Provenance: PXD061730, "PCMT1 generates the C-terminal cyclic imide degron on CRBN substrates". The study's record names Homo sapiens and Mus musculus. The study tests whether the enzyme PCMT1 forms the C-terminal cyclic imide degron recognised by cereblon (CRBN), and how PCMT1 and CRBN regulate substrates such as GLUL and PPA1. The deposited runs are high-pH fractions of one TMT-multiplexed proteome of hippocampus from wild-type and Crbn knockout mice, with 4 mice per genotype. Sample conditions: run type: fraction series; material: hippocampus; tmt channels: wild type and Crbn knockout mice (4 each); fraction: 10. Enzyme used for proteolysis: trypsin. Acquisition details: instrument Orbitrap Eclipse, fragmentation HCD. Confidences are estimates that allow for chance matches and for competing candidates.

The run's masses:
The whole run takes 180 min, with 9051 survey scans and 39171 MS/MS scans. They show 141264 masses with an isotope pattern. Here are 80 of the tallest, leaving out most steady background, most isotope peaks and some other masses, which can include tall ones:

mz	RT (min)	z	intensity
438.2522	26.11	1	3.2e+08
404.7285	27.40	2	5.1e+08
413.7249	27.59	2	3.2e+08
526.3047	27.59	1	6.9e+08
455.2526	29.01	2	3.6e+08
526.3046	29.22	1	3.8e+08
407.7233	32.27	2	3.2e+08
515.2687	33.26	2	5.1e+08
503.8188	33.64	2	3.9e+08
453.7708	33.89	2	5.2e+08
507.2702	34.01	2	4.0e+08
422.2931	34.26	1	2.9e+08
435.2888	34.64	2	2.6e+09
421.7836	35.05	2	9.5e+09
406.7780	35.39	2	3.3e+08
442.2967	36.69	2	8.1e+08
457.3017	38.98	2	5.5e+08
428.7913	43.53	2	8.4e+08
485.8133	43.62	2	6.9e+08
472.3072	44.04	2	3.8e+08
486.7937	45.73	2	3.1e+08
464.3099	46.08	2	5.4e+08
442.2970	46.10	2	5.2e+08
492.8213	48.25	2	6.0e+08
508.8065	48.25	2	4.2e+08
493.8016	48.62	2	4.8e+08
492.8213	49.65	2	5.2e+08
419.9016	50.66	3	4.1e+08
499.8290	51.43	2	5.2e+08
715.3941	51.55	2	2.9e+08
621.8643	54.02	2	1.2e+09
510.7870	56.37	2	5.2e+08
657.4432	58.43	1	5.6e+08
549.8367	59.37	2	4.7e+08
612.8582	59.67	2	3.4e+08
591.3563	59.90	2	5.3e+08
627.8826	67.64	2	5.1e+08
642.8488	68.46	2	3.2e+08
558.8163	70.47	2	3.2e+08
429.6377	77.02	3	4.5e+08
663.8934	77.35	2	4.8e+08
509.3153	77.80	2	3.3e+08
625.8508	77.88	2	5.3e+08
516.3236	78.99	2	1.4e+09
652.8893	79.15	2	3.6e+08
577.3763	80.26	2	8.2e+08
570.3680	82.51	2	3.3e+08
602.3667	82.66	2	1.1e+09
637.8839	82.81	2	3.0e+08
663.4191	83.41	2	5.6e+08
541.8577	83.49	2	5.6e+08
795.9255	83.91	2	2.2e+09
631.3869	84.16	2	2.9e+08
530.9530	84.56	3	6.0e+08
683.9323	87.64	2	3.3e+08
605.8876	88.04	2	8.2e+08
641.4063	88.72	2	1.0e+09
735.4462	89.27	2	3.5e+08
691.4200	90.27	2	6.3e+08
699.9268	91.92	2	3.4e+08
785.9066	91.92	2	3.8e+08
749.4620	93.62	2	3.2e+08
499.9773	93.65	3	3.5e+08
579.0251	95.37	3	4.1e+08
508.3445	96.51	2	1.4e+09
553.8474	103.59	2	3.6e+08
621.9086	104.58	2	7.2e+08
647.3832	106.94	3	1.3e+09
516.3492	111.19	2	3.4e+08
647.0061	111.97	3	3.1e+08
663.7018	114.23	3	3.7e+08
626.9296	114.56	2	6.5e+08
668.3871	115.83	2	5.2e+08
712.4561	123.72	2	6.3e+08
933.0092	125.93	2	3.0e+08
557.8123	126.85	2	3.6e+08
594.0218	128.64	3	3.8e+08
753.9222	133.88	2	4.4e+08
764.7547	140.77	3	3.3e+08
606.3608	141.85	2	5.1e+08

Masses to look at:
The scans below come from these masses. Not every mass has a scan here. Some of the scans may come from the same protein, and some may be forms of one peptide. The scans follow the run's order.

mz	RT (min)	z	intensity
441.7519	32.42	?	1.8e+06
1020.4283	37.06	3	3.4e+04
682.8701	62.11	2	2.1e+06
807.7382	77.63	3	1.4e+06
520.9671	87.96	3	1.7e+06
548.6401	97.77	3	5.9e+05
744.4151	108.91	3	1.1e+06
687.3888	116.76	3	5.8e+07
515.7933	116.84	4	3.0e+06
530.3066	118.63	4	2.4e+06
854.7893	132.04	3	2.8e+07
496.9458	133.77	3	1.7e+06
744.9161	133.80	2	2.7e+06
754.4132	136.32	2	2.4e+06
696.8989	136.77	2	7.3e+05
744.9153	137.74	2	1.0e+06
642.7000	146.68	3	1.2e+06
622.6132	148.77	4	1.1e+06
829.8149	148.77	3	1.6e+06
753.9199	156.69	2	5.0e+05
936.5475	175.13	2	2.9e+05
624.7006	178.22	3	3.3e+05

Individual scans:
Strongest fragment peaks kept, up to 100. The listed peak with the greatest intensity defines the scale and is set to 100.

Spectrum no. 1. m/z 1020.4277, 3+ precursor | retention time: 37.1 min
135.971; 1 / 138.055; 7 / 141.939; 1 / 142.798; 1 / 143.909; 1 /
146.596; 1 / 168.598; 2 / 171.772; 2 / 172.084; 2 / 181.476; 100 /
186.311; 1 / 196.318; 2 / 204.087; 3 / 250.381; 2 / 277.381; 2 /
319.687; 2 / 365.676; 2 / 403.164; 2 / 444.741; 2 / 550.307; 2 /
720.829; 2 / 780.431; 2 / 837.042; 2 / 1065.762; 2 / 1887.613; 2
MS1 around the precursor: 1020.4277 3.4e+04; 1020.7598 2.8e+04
Fragment annotation: no assignments
Match: unassigned

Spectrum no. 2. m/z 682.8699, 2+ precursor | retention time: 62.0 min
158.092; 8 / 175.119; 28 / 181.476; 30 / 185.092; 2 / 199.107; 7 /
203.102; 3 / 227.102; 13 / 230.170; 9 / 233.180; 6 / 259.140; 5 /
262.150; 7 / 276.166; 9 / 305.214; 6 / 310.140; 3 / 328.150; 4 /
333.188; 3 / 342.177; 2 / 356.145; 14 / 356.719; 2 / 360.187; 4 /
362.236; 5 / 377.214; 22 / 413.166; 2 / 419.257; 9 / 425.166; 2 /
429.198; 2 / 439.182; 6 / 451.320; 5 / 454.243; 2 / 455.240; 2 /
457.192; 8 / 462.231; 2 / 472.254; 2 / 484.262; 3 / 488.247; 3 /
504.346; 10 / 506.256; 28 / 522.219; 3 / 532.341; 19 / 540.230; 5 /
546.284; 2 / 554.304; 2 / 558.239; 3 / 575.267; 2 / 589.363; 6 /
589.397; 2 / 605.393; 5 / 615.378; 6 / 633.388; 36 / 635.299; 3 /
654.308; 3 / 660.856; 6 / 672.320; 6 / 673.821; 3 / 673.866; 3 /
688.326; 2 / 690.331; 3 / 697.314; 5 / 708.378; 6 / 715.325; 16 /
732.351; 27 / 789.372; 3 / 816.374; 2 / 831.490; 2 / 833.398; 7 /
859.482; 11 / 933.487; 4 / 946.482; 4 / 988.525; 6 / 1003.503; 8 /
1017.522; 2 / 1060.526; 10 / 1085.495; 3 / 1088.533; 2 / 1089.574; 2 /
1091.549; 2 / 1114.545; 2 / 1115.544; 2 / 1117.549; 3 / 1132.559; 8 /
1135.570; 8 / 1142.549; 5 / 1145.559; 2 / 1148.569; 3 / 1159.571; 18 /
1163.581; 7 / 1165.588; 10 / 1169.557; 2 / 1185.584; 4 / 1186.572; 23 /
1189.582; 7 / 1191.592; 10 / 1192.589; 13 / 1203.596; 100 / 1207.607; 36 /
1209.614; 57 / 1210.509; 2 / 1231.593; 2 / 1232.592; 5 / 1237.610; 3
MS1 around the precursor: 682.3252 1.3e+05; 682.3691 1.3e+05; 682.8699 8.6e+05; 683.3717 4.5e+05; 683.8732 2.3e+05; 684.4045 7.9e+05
Fragment annotation:
- 158.092: y1-NH3
- 175.119: y1
- 259.140: y2-NH3
- 276.166: y2
- 305.214: intact tag
- 310.140: int(TPE-H2O)
- 328.150: int(TPE)
- 356.145: int(PEE)
- 360.187: y3-NH3
- 362.236: b1
- 377.214: y3
- 419.257: b2
- 457.192: int(TPEE)
- 488.247: y4-H2O
- 504.346: a3
- 506.256: y4
- 532.341: b3
- 558.239: int(PEETT)
- 605.393: a4
- 615.378: b4-H2O
- 633.388: b4
- 635.299: y5
- 673.866: parent-H2O++
- 715.325: y6-NH3
- 732.351: y6
- 816.374: y7-NH3
- 831.490: a6
- 833.398: y7
- 859.482: b6
- 946.482: y8
- 988.525: b7
- 1003.503: y9
- 1089.574: b8
Match: (+304.21)-GGLTPEETTR
ID confidence: near certain, 99%

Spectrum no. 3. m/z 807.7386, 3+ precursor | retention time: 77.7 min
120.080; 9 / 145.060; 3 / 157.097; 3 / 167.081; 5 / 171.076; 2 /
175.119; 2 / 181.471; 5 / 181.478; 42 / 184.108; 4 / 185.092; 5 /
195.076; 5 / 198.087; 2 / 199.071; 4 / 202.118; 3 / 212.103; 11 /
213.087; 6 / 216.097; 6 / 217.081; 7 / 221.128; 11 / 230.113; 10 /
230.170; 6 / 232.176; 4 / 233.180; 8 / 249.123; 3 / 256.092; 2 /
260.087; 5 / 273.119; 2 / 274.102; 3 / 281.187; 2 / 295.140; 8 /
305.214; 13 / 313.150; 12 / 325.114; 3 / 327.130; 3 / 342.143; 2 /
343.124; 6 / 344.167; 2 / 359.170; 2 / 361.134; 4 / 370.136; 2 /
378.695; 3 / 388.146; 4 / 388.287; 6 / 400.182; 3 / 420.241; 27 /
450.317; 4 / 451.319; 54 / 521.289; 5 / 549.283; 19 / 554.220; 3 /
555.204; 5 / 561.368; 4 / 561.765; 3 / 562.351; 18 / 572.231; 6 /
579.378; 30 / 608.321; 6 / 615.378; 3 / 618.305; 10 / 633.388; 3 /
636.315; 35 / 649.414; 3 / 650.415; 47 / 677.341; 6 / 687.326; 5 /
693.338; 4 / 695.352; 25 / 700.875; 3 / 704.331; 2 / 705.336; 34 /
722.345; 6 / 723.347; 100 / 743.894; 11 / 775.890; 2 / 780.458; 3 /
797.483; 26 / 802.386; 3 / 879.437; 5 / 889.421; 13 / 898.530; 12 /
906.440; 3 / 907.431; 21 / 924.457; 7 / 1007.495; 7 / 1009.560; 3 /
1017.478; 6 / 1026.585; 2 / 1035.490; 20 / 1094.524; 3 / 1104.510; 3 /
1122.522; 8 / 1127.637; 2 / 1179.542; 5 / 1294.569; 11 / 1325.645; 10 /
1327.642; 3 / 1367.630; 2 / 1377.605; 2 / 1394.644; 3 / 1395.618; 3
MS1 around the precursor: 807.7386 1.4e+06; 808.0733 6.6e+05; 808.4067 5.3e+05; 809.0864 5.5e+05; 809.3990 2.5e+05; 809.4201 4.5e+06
Fragment annotation:
- 120.080: immonium F
- 145.060: int(SG)
- 157.097: int(SP-CO)
- 167.081: int(SP-H2O)
- 185.092: int(SP)
- 198.087: int(SQ-H2O)
- 199.071: int(ES-H2O)
- 202.118: int(TQ-CO)
- 212.103: int(TQ-H2O)
- 216.097: int(SQ)
- 217.081: int(ES)
- 221.128: int(TF-CO)
- 230.113: int(TQ)
- 249.123: int(TF)
- 256.092: int(GDT-H2O)
- 260.087: int(SGD)
- 273.119: int(QSG)
- 274.102: int(GDT)
- 295.140: int(PSQ-H2O)
- 305.214: intact tag
- 313.150: int(PSQ)
- 361.134: int(SGDT)
- 388.146: int(QSGD)
- 400.182: int(SPSQ)
- 420.241: b1
- 451.319: y1
- 521.289: a2
- 549.283: b2
- 561.368: y2-H2O
- 562.351: y2-NH3
- 572.231: int(PSQSGD)
- 579.378: y2
- 608.321: a3
- 618.305: b3-H2O
- 633.388: y3-NH3
- 636.315: b3
- 650.415: y3
- 695.352: a4
- 705.336: b4-H2O
- 723.347: b4
- 780.458: y4-NH3
- 797.483: y4
- 802.386: b5-H2O
- 879.437: a6
- 889.421: b6-H2O
- 898.530: y5
- 907.431: b6
- 1007.495: a7
- 1009.560: y6-NH3
- 1017.478: b7-H2O
- 1026.585: y6
- 1035.490: b7
- 1094.524: a8
- 1104.510: b8-H2O
- 1122.522: b8
- 1127.637: y7
- 1179.542: b9
- 1294.569: b10
- 1367.630: a11
- 1377.605: b11-H2O
- 1395.618: b11
Match: (+304.21)-DESSPSQSGDTQTFAQK(+304.21)
ID confidence: near certain, 99%

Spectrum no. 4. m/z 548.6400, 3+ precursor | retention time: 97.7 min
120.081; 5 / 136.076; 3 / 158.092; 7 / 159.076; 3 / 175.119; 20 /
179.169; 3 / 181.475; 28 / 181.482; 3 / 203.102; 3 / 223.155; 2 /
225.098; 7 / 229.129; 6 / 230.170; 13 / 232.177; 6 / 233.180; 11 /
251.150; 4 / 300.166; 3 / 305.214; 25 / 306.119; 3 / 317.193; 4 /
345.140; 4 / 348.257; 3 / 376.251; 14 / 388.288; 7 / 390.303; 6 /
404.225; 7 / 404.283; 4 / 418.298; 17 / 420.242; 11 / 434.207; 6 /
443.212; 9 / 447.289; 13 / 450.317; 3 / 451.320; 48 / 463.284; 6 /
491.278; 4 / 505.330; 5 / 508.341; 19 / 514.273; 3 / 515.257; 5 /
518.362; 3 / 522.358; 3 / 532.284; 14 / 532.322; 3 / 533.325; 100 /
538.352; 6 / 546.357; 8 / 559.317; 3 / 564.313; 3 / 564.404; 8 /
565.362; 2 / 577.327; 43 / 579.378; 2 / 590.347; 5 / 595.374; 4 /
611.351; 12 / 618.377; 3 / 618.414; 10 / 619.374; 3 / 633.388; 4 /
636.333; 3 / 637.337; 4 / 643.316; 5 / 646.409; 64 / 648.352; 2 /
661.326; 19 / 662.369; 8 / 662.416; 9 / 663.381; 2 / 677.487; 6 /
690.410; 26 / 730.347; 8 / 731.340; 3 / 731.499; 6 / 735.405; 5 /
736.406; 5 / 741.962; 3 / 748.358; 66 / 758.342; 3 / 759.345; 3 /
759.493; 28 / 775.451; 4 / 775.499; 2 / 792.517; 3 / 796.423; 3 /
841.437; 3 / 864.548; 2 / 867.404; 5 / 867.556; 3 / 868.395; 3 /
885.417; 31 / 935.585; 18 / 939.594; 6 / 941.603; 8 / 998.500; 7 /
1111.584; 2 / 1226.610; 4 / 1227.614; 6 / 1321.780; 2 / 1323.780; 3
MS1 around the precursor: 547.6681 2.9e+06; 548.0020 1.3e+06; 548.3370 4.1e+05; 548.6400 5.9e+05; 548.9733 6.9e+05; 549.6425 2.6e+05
Fragment annotation:
- 158.092: y1-NH3
- 159.076: int(SA)
- 175.119: y1
- 223.155: int(LH-CO)
- 225.098: int(HS)
- 229.129: y2-NH3
- 251.150: int(LH)
- 300.166: y3-NH3
- 305.214: intact tag
- 317.193: y3
- 345.140: int(SEQ)
- 390.303: a1
- 404.225: y4
- 418.298: b1
- 434.207: y8-H2O++
- 443.212: y8++
- 505.330: a2
- 514.273: y5-H2O
- 515.257: y5-NH3
- 532.284: y5
- 533.325: b2
- 618.414: a3
- 643.316: y6-H2O
- 646.409: b3
- 661.326: y6
- 730.347: y7-H2O
- 731.499: a4
- 735.405: b11++
- 748.358: y7
- 759.493: b4
- 867.404: y8-H2O
- 868.395: y8-NH3
- 885.417: y8
- 998.500: y9
- 1111.584: y10
- 1226.610: y11
- 1227.614: y11 isotope
Match: (+304.21)-LDLLHSEQSAAR
ID confidence: near certain, 99%

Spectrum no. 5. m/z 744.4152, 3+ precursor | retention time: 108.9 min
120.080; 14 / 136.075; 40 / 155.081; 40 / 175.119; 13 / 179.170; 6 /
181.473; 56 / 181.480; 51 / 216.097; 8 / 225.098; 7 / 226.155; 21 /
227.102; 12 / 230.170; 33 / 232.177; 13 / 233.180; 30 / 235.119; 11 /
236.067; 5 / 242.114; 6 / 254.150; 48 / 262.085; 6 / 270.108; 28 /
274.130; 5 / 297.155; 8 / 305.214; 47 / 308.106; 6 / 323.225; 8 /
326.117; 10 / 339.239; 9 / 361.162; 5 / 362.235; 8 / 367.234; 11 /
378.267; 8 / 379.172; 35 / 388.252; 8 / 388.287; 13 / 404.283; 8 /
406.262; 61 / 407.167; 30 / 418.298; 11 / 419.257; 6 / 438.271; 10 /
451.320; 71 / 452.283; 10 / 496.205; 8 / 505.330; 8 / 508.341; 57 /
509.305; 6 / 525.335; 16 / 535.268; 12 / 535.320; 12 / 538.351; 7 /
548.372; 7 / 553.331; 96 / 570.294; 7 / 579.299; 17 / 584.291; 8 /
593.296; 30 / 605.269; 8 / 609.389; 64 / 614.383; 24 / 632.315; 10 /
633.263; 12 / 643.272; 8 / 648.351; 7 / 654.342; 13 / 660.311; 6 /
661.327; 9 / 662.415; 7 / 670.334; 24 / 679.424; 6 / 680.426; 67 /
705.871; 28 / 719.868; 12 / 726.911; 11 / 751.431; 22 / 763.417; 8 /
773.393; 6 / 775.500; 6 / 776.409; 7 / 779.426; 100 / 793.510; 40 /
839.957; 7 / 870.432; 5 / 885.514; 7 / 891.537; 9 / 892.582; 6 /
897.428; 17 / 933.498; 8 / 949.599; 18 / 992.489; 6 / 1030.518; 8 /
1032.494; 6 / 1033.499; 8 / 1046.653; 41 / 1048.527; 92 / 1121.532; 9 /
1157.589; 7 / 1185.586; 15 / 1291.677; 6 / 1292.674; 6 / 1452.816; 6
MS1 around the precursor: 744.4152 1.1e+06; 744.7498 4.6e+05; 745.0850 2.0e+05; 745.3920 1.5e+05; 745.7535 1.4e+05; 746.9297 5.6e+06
Fragment annotation:
- 120.080: immonium F
- 155.081: int(PG)
- 227.102: int(PE)
- 235.119: int(HP)
- 254.150: int(PGV)
- 270.108: int(PGD)
- 305.214: intact tag
- 367.234: int(PGVL)
- 378.267: a1
- 388.252: y5-H2O++
- 406.262: b1
- 407.167: int(PGDH)
- 438.271: int(PGVLA)
- 451.320: y1
- 496.205: int(PEPGD)
- 508.341: y2
- 525.335: a2
- 535.320: b2-H2O
- 553.331: b2
- 584.291: b8-H2O++
- 593.296: b8++
- 609.389: y3
- 633.263: int(PEPGDH)
- 661.327: b10-H2O++
- 662.415: y4-H2O
- 670.334: b10++
- 680.426: y4
- 719.868: b11++
- 726.911: y12++
- 751.431: a4
- 775.500: y5-H2O
- 776.409: b12++
- 779.426: b4
- 793.510: y5
- 839.957: y14++
- 892.582: y6
- 933.498: b6
- 949.599: y7
- 1030.518: b7-H2O
- 1046.653: y8
- 1048.527: b7
- 1157.589: a8
- 1185.586: b8
- 1452.816: y12
Match: (+304.21)-TFPEPGDHPGVLATGK(+304.21)
ID confidence: near certain, 99%

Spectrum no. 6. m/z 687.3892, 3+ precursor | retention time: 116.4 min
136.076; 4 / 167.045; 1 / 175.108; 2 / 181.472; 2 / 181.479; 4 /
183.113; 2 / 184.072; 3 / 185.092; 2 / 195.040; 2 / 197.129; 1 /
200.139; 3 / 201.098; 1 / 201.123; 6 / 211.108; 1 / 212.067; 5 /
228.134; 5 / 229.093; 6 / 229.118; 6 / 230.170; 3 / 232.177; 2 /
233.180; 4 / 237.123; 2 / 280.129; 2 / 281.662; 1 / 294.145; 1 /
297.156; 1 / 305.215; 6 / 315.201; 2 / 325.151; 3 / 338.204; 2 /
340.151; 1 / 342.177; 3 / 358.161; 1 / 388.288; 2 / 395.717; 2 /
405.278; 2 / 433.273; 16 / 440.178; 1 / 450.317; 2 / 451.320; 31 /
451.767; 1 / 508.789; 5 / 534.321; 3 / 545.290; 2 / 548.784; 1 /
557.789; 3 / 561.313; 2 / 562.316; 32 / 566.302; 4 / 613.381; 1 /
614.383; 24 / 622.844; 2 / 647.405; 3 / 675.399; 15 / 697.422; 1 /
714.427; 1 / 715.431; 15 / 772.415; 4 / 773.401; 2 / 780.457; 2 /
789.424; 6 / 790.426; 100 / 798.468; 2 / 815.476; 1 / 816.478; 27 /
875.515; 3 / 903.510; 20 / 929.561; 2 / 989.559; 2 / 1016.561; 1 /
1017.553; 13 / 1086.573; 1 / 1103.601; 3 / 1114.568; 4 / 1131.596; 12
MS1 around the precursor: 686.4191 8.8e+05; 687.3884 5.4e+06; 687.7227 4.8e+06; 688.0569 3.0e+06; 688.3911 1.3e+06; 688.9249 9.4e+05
Fragment annotation:
- 136.076: immonium Y
- 200.139: int(IN-CO)
- 201.098: int(NN-CO)
- 201.123: int(LD-CO)
- 228.134: int(IN)
- 229.093: int(NN)
- 229.118: int(LD)
- 305.215: intact tag
- 340.151: int(ELD-H2O)
- 342.177: int(INN)
- 358.161: int(ELD)
- 405.278: a1
- 433.273: b1
- 451.320: y1
- 534.321: a2
- 545.290: b2-NH3
- 562.316: b2
- 614.383: y2
- 647.405: a3
- 675.399: b3
- 697.422: y3-H2O
- 715.431: y3
- 772.415: b4-H2O
- 773.401: b4-NH3
- 790.426: b4
- 798.468: y4-H2O
- 816.478: y4
- 875.515: a5
- 903.510: b5
- 929.561: y5
- 989.559: a6
- 1017.553: b6
- 1103.601: a7
- 1114.568: b7-NH3
- 1131.596: b7
Match: (+304.21)-QELDINNITTYK(+304.21)
ID confidence: near certain, 99%

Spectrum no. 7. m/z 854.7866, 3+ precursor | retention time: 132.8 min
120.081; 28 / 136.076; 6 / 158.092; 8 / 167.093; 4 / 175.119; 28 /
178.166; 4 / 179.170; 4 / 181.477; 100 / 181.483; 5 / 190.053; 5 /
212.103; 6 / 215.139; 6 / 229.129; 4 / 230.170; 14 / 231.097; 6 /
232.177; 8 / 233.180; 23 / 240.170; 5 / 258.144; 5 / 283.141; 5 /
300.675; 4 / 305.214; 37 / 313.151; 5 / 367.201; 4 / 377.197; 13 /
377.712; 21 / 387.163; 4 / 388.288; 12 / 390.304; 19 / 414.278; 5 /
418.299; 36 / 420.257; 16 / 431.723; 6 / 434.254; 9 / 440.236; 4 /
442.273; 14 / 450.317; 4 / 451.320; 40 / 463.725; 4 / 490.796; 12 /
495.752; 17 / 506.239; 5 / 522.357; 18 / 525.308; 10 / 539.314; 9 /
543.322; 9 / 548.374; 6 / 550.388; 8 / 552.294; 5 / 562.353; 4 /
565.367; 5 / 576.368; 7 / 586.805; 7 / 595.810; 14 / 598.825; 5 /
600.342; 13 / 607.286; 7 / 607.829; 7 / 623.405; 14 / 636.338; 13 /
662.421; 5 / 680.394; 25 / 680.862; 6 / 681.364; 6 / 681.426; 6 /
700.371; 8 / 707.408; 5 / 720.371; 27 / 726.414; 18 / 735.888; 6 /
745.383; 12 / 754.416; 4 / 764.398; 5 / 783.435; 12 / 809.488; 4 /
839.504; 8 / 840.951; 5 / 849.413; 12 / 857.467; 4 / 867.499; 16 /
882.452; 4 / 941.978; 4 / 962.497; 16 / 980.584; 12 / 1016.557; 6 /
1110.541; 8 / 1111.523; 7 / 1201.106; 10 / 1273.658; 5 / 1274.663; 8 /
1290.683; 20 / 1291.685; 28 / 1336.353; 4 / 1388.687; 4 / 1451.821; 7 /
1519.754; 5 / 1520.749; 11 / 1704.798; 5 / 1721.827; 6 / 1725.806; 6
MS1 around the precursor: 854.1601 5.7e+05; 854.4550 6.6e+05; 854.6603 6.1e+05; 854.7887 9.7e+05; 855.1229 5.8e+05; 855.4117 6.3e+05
Fragment annotation:
- 120.081: immonium F
- 158.092: y1-NH3
- 175.119: y1
- 229.129: y2-NH3
- 305.214: intact tag
- 377.197: y3
- 390.304: a1
- 418.299: b1
- 506.239: y4
- 565.367: b2
- 607.286: y5
- 680.394: b3
- 720.371: y6
- 726.414: y10++
- 840.951: y12++
- 849.413: y7
- 857.467: b10++
- 882.452: b5
- 941.978: y14++
- 962.497: y8
- 1111.523: b7
- 1451.821: y10
Match: (+304.21)-LFDSN(+0.98)NDGK(+304.21)LELTEMAR
ID confidence: very likely, 95%

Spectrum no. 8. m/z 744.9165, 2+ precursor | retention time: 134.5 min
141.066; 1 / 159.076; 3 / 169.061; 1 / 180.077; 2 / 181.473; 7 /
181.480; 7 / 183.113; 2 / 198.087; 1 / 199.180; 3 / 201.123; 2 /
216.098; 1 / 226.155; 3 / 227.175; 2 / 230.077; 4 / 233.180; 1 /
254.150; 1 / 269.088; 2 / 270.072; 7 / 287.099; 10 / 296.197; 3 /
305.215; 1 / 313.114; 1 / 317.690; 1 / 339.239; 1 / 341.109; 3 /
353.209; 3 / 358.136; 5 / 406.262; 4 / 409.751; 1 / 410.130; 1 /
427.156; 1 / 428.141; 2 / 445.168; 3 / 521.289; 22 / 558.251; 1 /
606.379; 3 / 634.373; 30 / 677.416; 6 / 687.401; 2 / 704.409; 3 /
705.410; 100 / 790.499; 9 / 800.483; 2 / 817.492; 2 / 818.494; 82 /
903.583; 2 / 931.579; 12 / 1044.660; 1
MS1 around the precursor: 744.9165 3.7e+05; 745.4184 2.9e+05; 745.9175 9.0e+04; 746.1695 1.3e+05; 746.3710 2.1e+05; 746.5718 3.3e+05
Fragment annotation:
- 141.066: int(SA-H2O)
- 159.076: int(SA)
- 183.113: int(LS-H2O)
- 198.087: int(SAG-H2O)
- 199.180: int(LI-CO)
- 201.123: int(LS)
- 216.098: int(SAG)
- 227.175: int(LI)
- 230.077: y2
- 269.088: y3-H2O
- 270.072: y3-NH3
- 287.099: y3
- 305.215: intact tag
- 313.114: int(SAGD(-18.01))
- 341.109: y4-NH3
- 358.136: y4
- 406.262: b1
- 427.156: y5-H2O
- 428.141: y5-NH3
- 445.168: y5
- 521.289: b2
- 558.251: y6
- 606.379: a3
- 634.373: b3
- 677.416: a4
- 687.401: b4-H2O
- 705.410: b4
- 790.499: a5
- 800.483: b5-H2O
- 818.494: b5
- 903.583: a6
- 931.579: b6
- 1044.660: b7
Match: (+304.21)-TDLALILSAGD(-18.01)N
ID confidence: very likely, 85%

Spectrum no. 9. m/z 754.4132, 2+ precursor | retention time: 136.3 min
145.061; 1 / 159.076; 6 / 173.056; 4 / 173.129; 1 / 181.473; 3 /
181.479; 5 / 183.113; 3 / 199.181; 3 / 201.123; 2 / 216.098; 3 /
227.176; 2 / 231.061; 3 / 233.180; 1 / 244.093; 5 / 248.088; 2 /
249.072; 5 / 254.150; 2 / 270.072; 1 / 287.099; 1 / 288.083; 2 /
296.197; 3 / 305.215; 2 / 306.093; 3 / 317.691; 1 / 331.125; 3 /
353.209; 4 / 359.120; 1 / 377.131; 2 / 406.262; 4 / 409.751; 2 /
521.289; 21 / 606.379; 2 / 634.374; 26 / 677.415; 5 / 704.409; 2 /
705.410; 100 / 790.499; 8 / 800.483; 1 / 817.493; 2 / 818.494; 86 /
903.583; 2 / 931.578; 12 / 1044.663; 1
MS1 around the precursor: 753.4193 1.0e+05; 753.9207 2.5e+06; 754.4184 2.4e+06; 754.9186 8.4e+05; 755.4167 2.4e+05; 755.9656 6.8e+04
Compared with scan 8, the neutral mass is about 18.99 Da heavier. Shared peaks include scan 8's b1, b2, b3, b4, b5, b6 and b7. Shifted by that mass: that scan's y2 to 249.072, y3 to 306.093, y4 to 377.131.
Fragment annotation:
- 145.061: int(GD-CO)
- 159.076: int(SA)
- 173.056: int(GD)
- 173.129: int(LS-CO)
- 183.113: int(LS-H2O)
- 199.181: int(LI-CO)
- 201.123: int(LS)
- 216.098: int(SAG)
- 227.176: int(LI)
- 231.061: y2-H2O
- 244.093: int(AGD)
- 249.072: y2
- 288.083: y3-H2O
- 305.215: intact tag
- 306.093: y3
- 331.125: int(SAGD)
- 359.120: y4-H2O
- 377.131: y4
- 406.262: b1
- 521.289: b2
- 606.379: a3
- 634.374: b3
- 677.415: a4
- 705.410: b4
- 790.499: a5
- 800.483: b5-H2O
- 818.494: b5
- 903.583: a6
- 931.578: b6
- 1044.663: b7
Match: (+304.21)-TDLALILSAGDN(+0.98)
ID confidence: near certain, 98%

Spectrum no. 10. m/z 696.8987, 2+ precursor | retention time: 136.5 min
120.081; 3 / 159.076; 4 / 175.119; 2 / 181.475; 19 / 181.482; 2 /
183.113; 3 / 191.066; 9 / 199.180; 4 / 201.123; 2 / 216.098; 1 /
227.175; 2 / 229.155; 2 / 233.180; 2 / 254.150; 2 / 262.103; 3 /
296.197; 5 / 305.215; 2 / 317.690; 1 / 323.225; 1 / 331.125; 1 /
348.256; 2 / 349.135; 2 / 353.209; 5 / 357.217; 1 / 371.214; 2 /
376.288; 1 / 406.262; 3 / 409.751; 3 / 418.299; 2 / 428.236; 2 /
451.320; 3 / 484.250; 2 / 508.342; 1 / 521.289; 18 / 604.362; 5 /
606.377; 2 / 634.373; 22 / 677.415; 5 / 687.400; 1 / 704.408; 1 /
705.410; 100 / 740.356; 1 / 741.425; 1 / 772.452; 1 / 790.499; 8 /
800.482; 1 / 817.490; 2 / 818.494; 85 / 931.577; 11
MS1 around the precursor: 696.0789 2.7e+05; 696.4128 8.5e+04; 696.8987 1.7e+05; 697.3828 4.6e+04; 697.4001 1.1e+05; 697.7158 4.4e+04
Compared with scan 8, the neutral mass is about 96.04 Da lighter. Recurring here: scan 8's b1, b2, b3, b4, b5 and b6. Shifted by that mass: scan 8's y3 to 191.066 (y2 here), y4 to 262.103 (y3 here), y5 to 349.135 (y4 here).
Fragment annotation:
- 159.076: int(SA)
- 183.113: int(LS-H2O)
- 191.066: y2
- 199.180: int(LI-CO)
- 201.123: int(LS)
- 216.098: int(SAG)
- 227.175: int(LI)
- 262.103: y3
- 305.215: intact tag
- 331.125: y4-H2O
- 349.135: y4
- 406.262: b1
- 521.289: b2
- 606.377: a3
- 634.373: b3
- 677.415: a4
- 687.400: b4-H2O
- 705.410: b4
- 790.499: a5
- 800.482: b5-H2O
- 818.494: b5
- 931.577: b6
Match: (+304.21)-TDLALILSAGD
ID confidence: near certain, 99%

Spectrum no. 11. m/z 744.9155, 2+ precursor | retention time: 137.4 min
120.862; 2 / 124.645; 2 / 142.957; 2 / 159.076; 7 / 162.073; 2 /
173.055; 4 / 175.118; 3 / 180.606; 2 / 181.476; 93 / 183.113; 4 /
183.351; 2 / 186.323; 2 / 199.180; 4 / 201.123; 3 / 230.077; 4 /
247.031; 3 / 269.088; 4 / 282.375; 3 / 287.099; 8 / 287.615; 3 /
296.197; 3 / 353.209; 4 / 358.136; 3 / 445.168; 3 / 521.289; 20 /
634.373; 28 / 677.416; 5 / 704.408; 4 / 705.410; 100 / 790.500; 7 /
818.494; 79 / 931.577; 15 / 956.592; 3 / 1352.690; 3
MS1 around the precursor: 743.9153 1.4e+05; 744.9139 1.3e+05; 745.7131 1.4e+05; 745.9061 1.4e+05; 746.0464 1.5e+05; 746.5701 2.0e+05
Same precursor as scan 8, but 3 min later. Shared peaks include scan 8's b3, b4, b5, b6, y2, y3, y4 and y5.
Fragment annotation:
- 159.076: int(SA)
- 183.113: int(LS-H2O)
- 201.123: int(LS)
- 230.077: y2
- 269.088: y3-H2O
- 287.099: y3
- 358.136: y4
- 445.168: y5
- 521.289: b2
- 634.373: b3
- 677.416: a4
- 705.410: b4
- 790.500: a5
- 818.494: b5
- 931.577: b6
Match: (+304.21)-TDLALILSAGD(-18.01)N
ID confidence: very likely, 85%

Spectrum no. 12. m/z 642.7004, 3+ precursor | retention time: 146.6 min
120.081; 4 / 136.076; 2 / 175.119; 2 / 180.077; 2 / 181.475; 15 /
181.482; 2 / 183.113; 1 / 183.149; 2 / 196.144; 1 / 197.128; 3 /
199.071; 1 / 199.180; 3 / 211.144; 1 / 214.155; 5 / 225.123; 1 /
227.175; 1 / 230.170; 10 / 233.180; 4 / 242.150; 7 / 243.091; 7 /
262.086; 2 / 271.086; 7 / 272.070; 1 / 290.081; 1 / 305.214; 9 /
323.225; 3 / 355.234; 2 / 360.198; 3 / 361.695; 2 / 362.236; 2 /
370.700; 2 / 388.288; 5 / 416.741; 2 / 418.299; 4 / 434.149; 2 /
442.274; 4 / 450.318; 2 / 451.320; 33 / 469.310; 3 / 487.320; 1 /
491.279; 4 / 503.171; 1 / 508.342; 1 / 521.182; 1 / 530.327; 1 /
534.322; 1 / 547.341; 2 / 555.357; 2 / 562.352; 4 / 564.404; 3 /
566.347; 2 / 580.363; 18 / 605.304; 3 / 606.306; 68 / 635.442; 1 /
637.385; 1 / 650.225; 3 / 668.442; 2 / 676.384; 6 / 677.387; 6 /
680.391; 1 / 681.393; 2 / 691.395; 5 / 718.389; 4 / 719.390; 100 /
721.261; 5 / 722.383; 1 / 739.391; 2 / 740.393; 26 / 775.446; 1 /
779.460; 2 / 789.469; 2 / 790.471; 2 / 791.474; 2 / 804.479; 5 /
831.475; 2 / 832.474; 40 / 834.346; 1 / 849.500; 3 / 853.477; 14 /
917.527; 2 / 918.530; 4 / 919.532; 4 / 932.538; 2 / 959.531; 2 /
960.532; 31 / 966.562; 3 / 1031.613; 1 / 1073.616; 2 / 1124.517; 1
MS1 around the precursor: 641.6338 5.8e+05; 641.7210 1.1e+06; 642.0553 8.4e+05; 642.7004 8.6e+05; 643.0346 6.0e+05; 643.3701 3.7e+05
Fragment annotation:
- 199.180: int(LI-CO)
- 214.155: int(IQ-CO)
- 227.175: int(LI)
- 242.150: int(IQ)
- 262.086: int(C(+57.02)E-CO)
- 272.070: int(C(+57.02)E-H2O)
- 290.081: int(C(+57.02)E)
- 305.214: intact tag
- 355.234: int(LIQ)
- 361.695: y3-H2O++
- 362.236: b1
- 370.700: y3++
- 451.320: y1
- 491.279: b2
- 562.352: y2-H2O
- 580.363: y2
- 606.306: b3
- 691.395: a4
- 719.390: b4
- 722.383: y3-H2O
- 740.393: y3
- 804.479: a5
- 832.474: b5
- 853.477: y4
- 932.538: a6
- 960.532: b6
- 966.562: y5
- 1073.616: b7
Match: (+304.21)-GEDLIQILC(+57.02)EK(+304.21)
ID confidence: near certain, 99%

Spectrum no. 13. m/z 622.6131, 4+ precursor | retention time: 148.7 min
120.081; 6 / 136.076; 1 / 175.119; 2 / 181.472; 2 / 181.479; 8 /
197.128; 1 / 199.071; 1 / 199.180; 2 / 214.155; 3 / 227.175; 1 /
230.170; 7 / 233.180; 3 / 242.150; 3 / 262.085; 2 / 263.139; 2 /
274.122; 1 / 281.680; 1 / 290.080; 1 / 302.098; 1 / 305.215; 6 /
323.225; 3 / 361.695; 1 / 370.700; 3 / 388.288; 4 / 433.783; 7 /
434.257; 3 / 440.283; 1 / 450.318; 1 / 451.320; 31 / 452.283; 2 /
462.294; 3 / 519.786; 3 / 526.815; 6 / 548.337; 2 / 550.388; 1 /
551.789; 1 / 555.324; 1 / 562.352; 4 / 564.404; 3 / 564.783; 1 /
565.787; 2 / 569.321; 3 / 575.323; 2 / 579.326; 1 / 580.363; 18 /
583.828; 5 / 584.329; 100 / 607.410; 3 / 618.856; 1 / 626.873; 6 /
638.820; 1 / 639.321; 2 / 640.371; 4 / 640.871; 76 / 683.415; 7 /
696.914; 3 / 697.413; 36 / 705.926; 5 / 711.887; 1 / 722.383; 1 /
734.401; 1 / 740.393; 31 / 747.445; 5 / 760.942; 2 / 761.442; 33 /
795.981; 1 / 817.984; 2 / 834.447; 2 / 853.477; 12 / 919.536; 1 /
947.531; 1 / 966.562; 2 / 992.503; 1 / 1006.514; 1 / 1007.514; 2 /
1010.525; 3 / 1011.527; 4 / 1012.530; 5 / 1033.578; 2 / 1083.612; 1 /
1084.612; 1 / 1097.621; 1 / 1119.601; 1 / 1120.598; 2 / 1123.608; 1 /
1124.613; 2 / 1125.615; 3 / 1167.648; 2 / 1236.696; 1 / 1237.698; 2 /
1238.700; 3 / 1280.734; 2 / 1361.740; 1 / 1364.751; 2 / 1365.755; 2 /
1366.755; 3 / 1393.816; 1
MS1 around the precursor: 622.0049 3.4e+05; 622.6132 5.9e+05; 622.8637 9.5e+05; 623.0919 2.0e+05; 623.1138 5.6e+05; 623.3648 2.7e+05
Against scan 12, this peptide measures about 561.34 Da heavier. Recurring here: that scan's y1, y2, y3, y3++, y4 and y5. Moved by the same mass: scan 12's b3 to 1167.648 (b5 here), b4 to 1280.734 (b6 here), b5 to 1393.816 (b7 here).
Fragment annotation:
- 199.180: int(LI-CO)
- 214.155: int(IQ-CO)
- 227.175: int(LI)
- 242.150: int(IQ)
- 262.085: int(C(+57.02)E-CO)
- 274.122: int(LC(+57.02))
- 281.680: y2-H2O++
- 290.080: int(C(+57.02)E)
- 302.098: int(GED)
- 305.215: intact tag
- 361.695: y3-H2O++
- 370.700: y3++
- 433.783: b2++
- 434.257: b1
- 451.320: y1
- 462.294: b3++
- 526.815: b4++
- 562.352: y2-H2O
- 575.323: b5-H2O++
- 580.363: y2
- 584.329: b5++
- 640.871: b6++
- 697.413: b7++
- 722.383: y3-H2O
- 734.401: int(K(+304.21)GED)
- 740.393: y3
- 761.442: b8++
- 817.984: b9++
- 853.477: y4
- 966.562: y5
- 1167.648: b5
- 1280.734: b6
- 1393.816: b7
Match: (+304.21)-EK(+304.21)GEDLIQILC(+57.02)EK(+304.21)
ID confidence: near certain, 99%

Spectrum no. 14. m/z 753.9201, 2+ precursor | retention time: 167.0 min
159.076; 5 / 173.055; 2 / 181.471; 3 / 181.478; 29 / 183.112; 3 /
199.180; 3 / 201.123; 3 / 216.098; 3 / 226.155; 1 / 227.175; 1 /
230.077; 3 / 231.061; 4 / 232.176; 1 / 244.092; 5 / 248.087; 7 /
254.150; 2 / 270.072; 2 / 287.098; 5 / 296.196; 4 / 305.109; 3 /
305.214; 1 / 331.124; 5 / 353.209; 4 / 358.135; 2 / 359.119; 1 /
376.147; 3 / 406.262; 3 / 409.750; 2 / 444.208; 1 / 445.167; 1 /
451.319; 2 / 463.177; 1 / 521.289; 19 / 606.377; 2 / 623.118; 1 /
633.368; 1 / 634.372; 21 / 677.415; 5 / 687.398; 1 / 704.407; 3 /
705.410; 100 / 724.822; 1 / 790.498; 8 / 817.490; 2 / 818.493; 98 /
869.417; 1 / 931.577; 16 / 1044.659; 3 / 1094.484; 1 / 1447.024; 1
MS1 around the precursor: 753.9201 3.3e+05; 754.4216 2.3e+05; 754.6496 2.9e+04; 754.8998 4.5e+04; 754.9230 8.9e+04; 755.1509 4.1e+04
Against scan 9, the neutral mass is about 0.99 Da lighter. The peaks in common include scan 9's b1, b2, b3, b4, b5, b6 and b7. Moved by the same mass: that scan's y2 to 248.087, y3 to 305.109, y4 to 376.147.
Fragment annotation:
- 159.076: int(SA)
- 173.055: int(GD)
- 183.112: int(LS-H2O)
- 199.180: int(LI-CO)
- 201.123: int(LS)
- 216.098: int(SAG)
- 227.175: int(LI)
- 230.077: y2-H2O
- 231.061: y2-NH3
- 244.092: int(AGD)
- 248.087: y2
- 287.098: y3-H2O
- 305.109: y3
- 305.214: intact tag
- 331.124: int(SAGD)
- 358.135: y4-H2O
- 359.119: y4-NH3
- 376.147: y4
- 406.262: b1
- 445.167: y5-H2O
- 463.177: y5
- 521.289: b2
- 606.377: a3
- 634.372: b3
- 677.415: a4
- 687.398: b4-H2O
- 705.410: b4
- 790.498: a5
- 818.493: b5
- 931.577: b6
- 1044.659: b7
Match: (+304.21)-TDLALILSAGDN
ID confidence: near certain, 99%

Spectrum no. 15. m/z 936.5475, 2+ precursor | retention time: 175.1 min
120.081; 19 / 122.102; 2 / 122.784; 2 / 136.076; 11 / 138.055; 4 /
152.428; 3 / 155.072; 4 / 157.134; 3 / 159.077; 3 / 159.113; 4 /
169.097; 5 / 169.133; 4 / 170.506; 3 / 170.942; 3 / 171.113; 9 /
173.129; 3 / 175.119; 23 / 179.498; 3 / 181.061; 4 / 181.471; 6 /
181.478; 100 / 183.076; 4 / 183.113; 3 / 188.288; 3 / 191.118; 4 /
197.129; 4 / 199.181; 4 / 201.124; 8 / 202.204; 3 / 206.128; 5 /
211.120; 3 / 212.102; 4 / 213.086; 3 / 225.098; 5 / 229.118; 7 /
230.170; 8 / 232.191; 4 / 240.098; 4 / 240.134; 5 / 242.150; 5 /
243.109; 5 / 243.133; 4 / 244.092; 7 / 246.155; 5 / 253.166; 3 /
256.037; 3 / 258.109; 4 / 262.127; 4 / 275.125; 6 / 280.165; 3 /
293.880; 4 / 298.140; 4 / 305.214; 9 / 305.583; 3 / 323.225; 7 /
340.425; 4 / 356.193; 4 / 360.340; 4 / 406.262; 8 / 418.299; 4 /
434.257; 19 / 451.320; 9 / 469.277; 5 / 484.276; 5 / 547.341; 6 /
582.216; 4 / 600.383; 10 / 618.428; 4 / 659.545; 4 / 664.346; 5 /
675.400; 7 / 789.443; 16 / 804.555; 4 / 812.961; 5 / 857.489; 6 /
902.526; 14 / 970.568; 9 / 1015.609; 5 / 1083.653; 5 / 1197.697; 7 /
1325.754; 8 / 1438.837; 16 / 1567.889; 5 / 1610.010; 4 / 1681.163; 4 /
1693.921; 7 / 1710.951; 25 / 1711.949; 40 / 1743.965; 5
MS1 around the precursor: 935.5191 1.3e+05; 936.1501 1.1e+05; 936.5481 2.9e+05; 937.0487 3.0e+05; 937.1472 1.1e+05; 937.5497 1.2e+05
Fragment annotation:
- 175.119: y1
- 246.155: y2
- 305.214: intact tag
- 356.193: int(LQN)
- 406.262: a1
- 434.257: b1
- 469.277: int(LQNL)
- 484.276: int(LIQE)
- 547.341: b2
- 600.383: y5
- 675.400: b3
- 789.443: b4
- 857.489: y7
- 902.526: b5
- 970.568: y8
- 1015.609: b6
- 1083.653: y9
- 1197.697: y10
- 1325.754: y11
- 1438.837: y12
Match: (+304.21)-ELQNLIQELLQAR
ID confidence: near certain, 99%

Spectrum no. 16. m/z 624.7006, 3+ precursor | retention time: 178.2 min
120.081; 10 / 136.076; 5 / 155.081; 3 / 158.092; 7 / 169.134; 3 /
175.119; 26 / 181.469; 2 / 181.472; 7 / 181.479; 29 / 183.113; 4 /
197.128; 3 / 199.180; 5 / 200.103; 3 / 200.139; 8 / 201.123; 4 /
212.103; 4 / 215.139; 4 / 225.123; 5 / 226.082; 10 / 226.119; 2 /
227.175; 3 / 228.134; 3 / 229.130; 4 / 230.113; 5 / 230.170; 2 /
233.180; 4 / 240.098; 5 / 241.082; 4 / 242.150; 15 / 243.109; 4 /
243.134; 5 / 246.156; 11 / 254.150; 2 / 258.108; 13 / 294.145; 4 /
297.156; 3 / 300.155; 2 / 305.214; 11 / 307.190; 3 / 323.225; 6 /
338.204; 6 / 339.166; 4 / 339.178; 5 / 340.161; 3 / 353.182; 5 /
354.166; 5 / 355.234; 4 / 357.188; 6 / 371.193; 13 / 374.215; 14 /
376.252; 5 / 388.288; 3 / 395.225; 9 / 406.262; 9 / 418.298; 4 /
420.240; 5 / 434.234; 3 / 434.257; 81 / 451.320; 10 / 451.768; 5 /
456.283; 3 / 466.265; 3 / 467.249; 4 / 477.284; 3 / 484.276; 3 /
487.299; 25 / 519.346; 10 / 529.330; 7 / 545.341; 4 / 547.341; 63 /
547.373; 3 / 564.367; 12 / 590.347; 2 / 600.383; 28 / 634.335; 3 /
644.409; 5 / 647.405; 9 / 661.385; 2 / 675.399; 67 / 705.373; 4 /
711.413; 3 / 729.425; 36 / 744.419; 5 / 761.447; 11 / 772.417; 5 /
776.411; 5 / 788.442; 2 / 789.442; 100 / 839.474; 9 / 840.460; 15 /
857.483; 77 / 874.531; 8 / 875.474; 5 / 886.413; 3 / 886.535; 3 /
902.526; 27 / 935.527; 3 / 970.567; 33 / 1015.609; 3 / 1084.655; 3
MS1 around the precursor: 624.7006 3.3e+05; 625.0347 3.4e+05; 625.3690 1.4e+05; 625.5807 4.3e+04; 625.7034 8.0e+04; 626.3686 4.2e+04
The same neutral mass as scan 15, at another charge, but 3 min later. Recurring here: that scan's b4, b5, b6, y1, y2, y5, y7 and y8.
Fragment annotation:
- 158.092: y1-NH3
- 175.119: y1
- 199.180: int(LI-CO)
- 200.103: int(QA)
- 200.139: int(NL-CO)
- 215.139: int(EL-CO)
- 225.123: int(EL-H2O)
- 227.175: int(LI)
- 228.134: int(NL)
- 229.130: y2-NH3
- 230.113: int(QE-CO)
- 240.098: int(QE-H2O)
- 242.150: int(LQ)
- 243.109: int(QN)
- 243.134: int(EL)
- 246.156: y2
- 258.108: int(QE)
- 305.214: intact tag
- 353.182: int(IQE-H2O)
- 355.234: int(LIQ)
- 357.188: y3-NH3
- 371.193: int(IQE)
- 374.215: y3
- 406.262: a1
- 420.240: y7-H2O++
- 434.257: b1
- 484.276: int(LIQE)
- 487.299: y4
- 519.346: a2
- 529.330: b2-H2O
- 547.341: b2
- 590.347: y10-H2O++
- 600.383: y5
- 647.405: a3
- 675.399: b3
- 711.413: y6-H2O
- 729.425: y6
- 761.447: a4
- 772.417: b4-NH3
- 789.442: b4
- 839.474: y7-H2O
- 840.460: y7-NH3
- 857.483: y7
- 874.531: a5
- 902.526: b5
- 970.567: y8
- 1015.609: b6
Match: (+304.21)-ELQNLIQELLQAR
ID confidence: near certain, 99%

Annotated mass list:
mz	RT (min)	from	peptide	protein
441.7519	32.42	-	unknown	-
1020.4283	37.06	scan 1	unknown	-
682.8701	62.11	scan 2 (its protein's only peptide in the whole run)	(+304.21)-GGLTPEETTR	Lipt2 (rests on one peptide)
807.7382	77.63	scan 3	(+304.21)-DESSPSQSGDTQTFAQK(+304.21)	Golga4
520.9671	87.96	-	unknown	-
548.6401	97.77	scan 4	(+304.21)-LDLLHSEQSAAR	Golga4
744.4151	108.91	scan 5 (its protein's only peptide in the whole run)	(+304.21)-TFPEPGDHPGVLATGK(+304.21)	Uck1 (rests on one peptide)
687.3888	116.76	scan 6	(+304.21)-QELDINNITTYK(+304.21)	Calb1
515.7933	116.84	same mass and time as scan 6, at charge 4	(+304.21)-QELDINNITTYK(+304.21)	Calb1
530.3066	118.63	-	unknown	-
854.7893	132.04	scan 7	(+304.21)-LFDSN(+0.98)NDGK(+304.21)LELTEMAR	Calb1
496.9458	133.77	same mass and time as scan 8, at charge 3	(+304.21)-TDLALILSAGD(-18.01)N	Calb1
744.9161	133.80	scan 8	(+304.21)-TDLALILSAGD(-18.01)N	Calb1
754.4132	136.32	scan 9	(+304.21)-TDLALILSAGDN(+0.98)	Calb1
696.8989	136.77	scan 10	(+304.21)-TDLALILSAGD	Calb1
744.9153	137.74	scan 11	(+304.21)-TDLALILSAGD(-18.01)N	Calb1
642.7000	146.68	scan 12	(+304.21)-GEDLIQILC(+57.02)EK(+304.21)	Cd34
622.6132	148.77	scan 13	(+304.21)-EK(+304.21)GEDLIQILC(+57.02)EK(+304.21)	Cd34
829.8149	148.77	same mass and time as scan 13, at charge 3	(+304.21)-EK(+304.21)GEDLIQILC(+57.02)EK(+304.21)	Cd34
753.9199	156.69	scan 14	(+304.21)-TDLALILSAGDN	Calb1
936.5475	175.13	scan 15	(+304.21)-ELQNLIQELLQAR	Calb1
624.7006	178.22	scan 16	(+304.21)-ELQNLIQELLQAR	Calb1

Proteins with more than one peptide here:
- Scans 3 and 4: 2 peptides of Golgin subfamily A member 4 (Golga4, Q91VW5). These scans cover residues 70-86 and 820-831 of its 2238 residues.
- Scans 6, 7, 8, 9, 10, 11, 14, 15 and 16: 5 peptides of Calbindin (Calb1, P12658). These scans cover residues 35-47, 153-169, 224-235 and 250-261 of its 261 residues.
- Scans 12 and 13: 2 peptides of Hematopoietic progenitor cell antigen CD34 (Cd34, Q64314). These scans cover residues 202-214 of its 382 residues.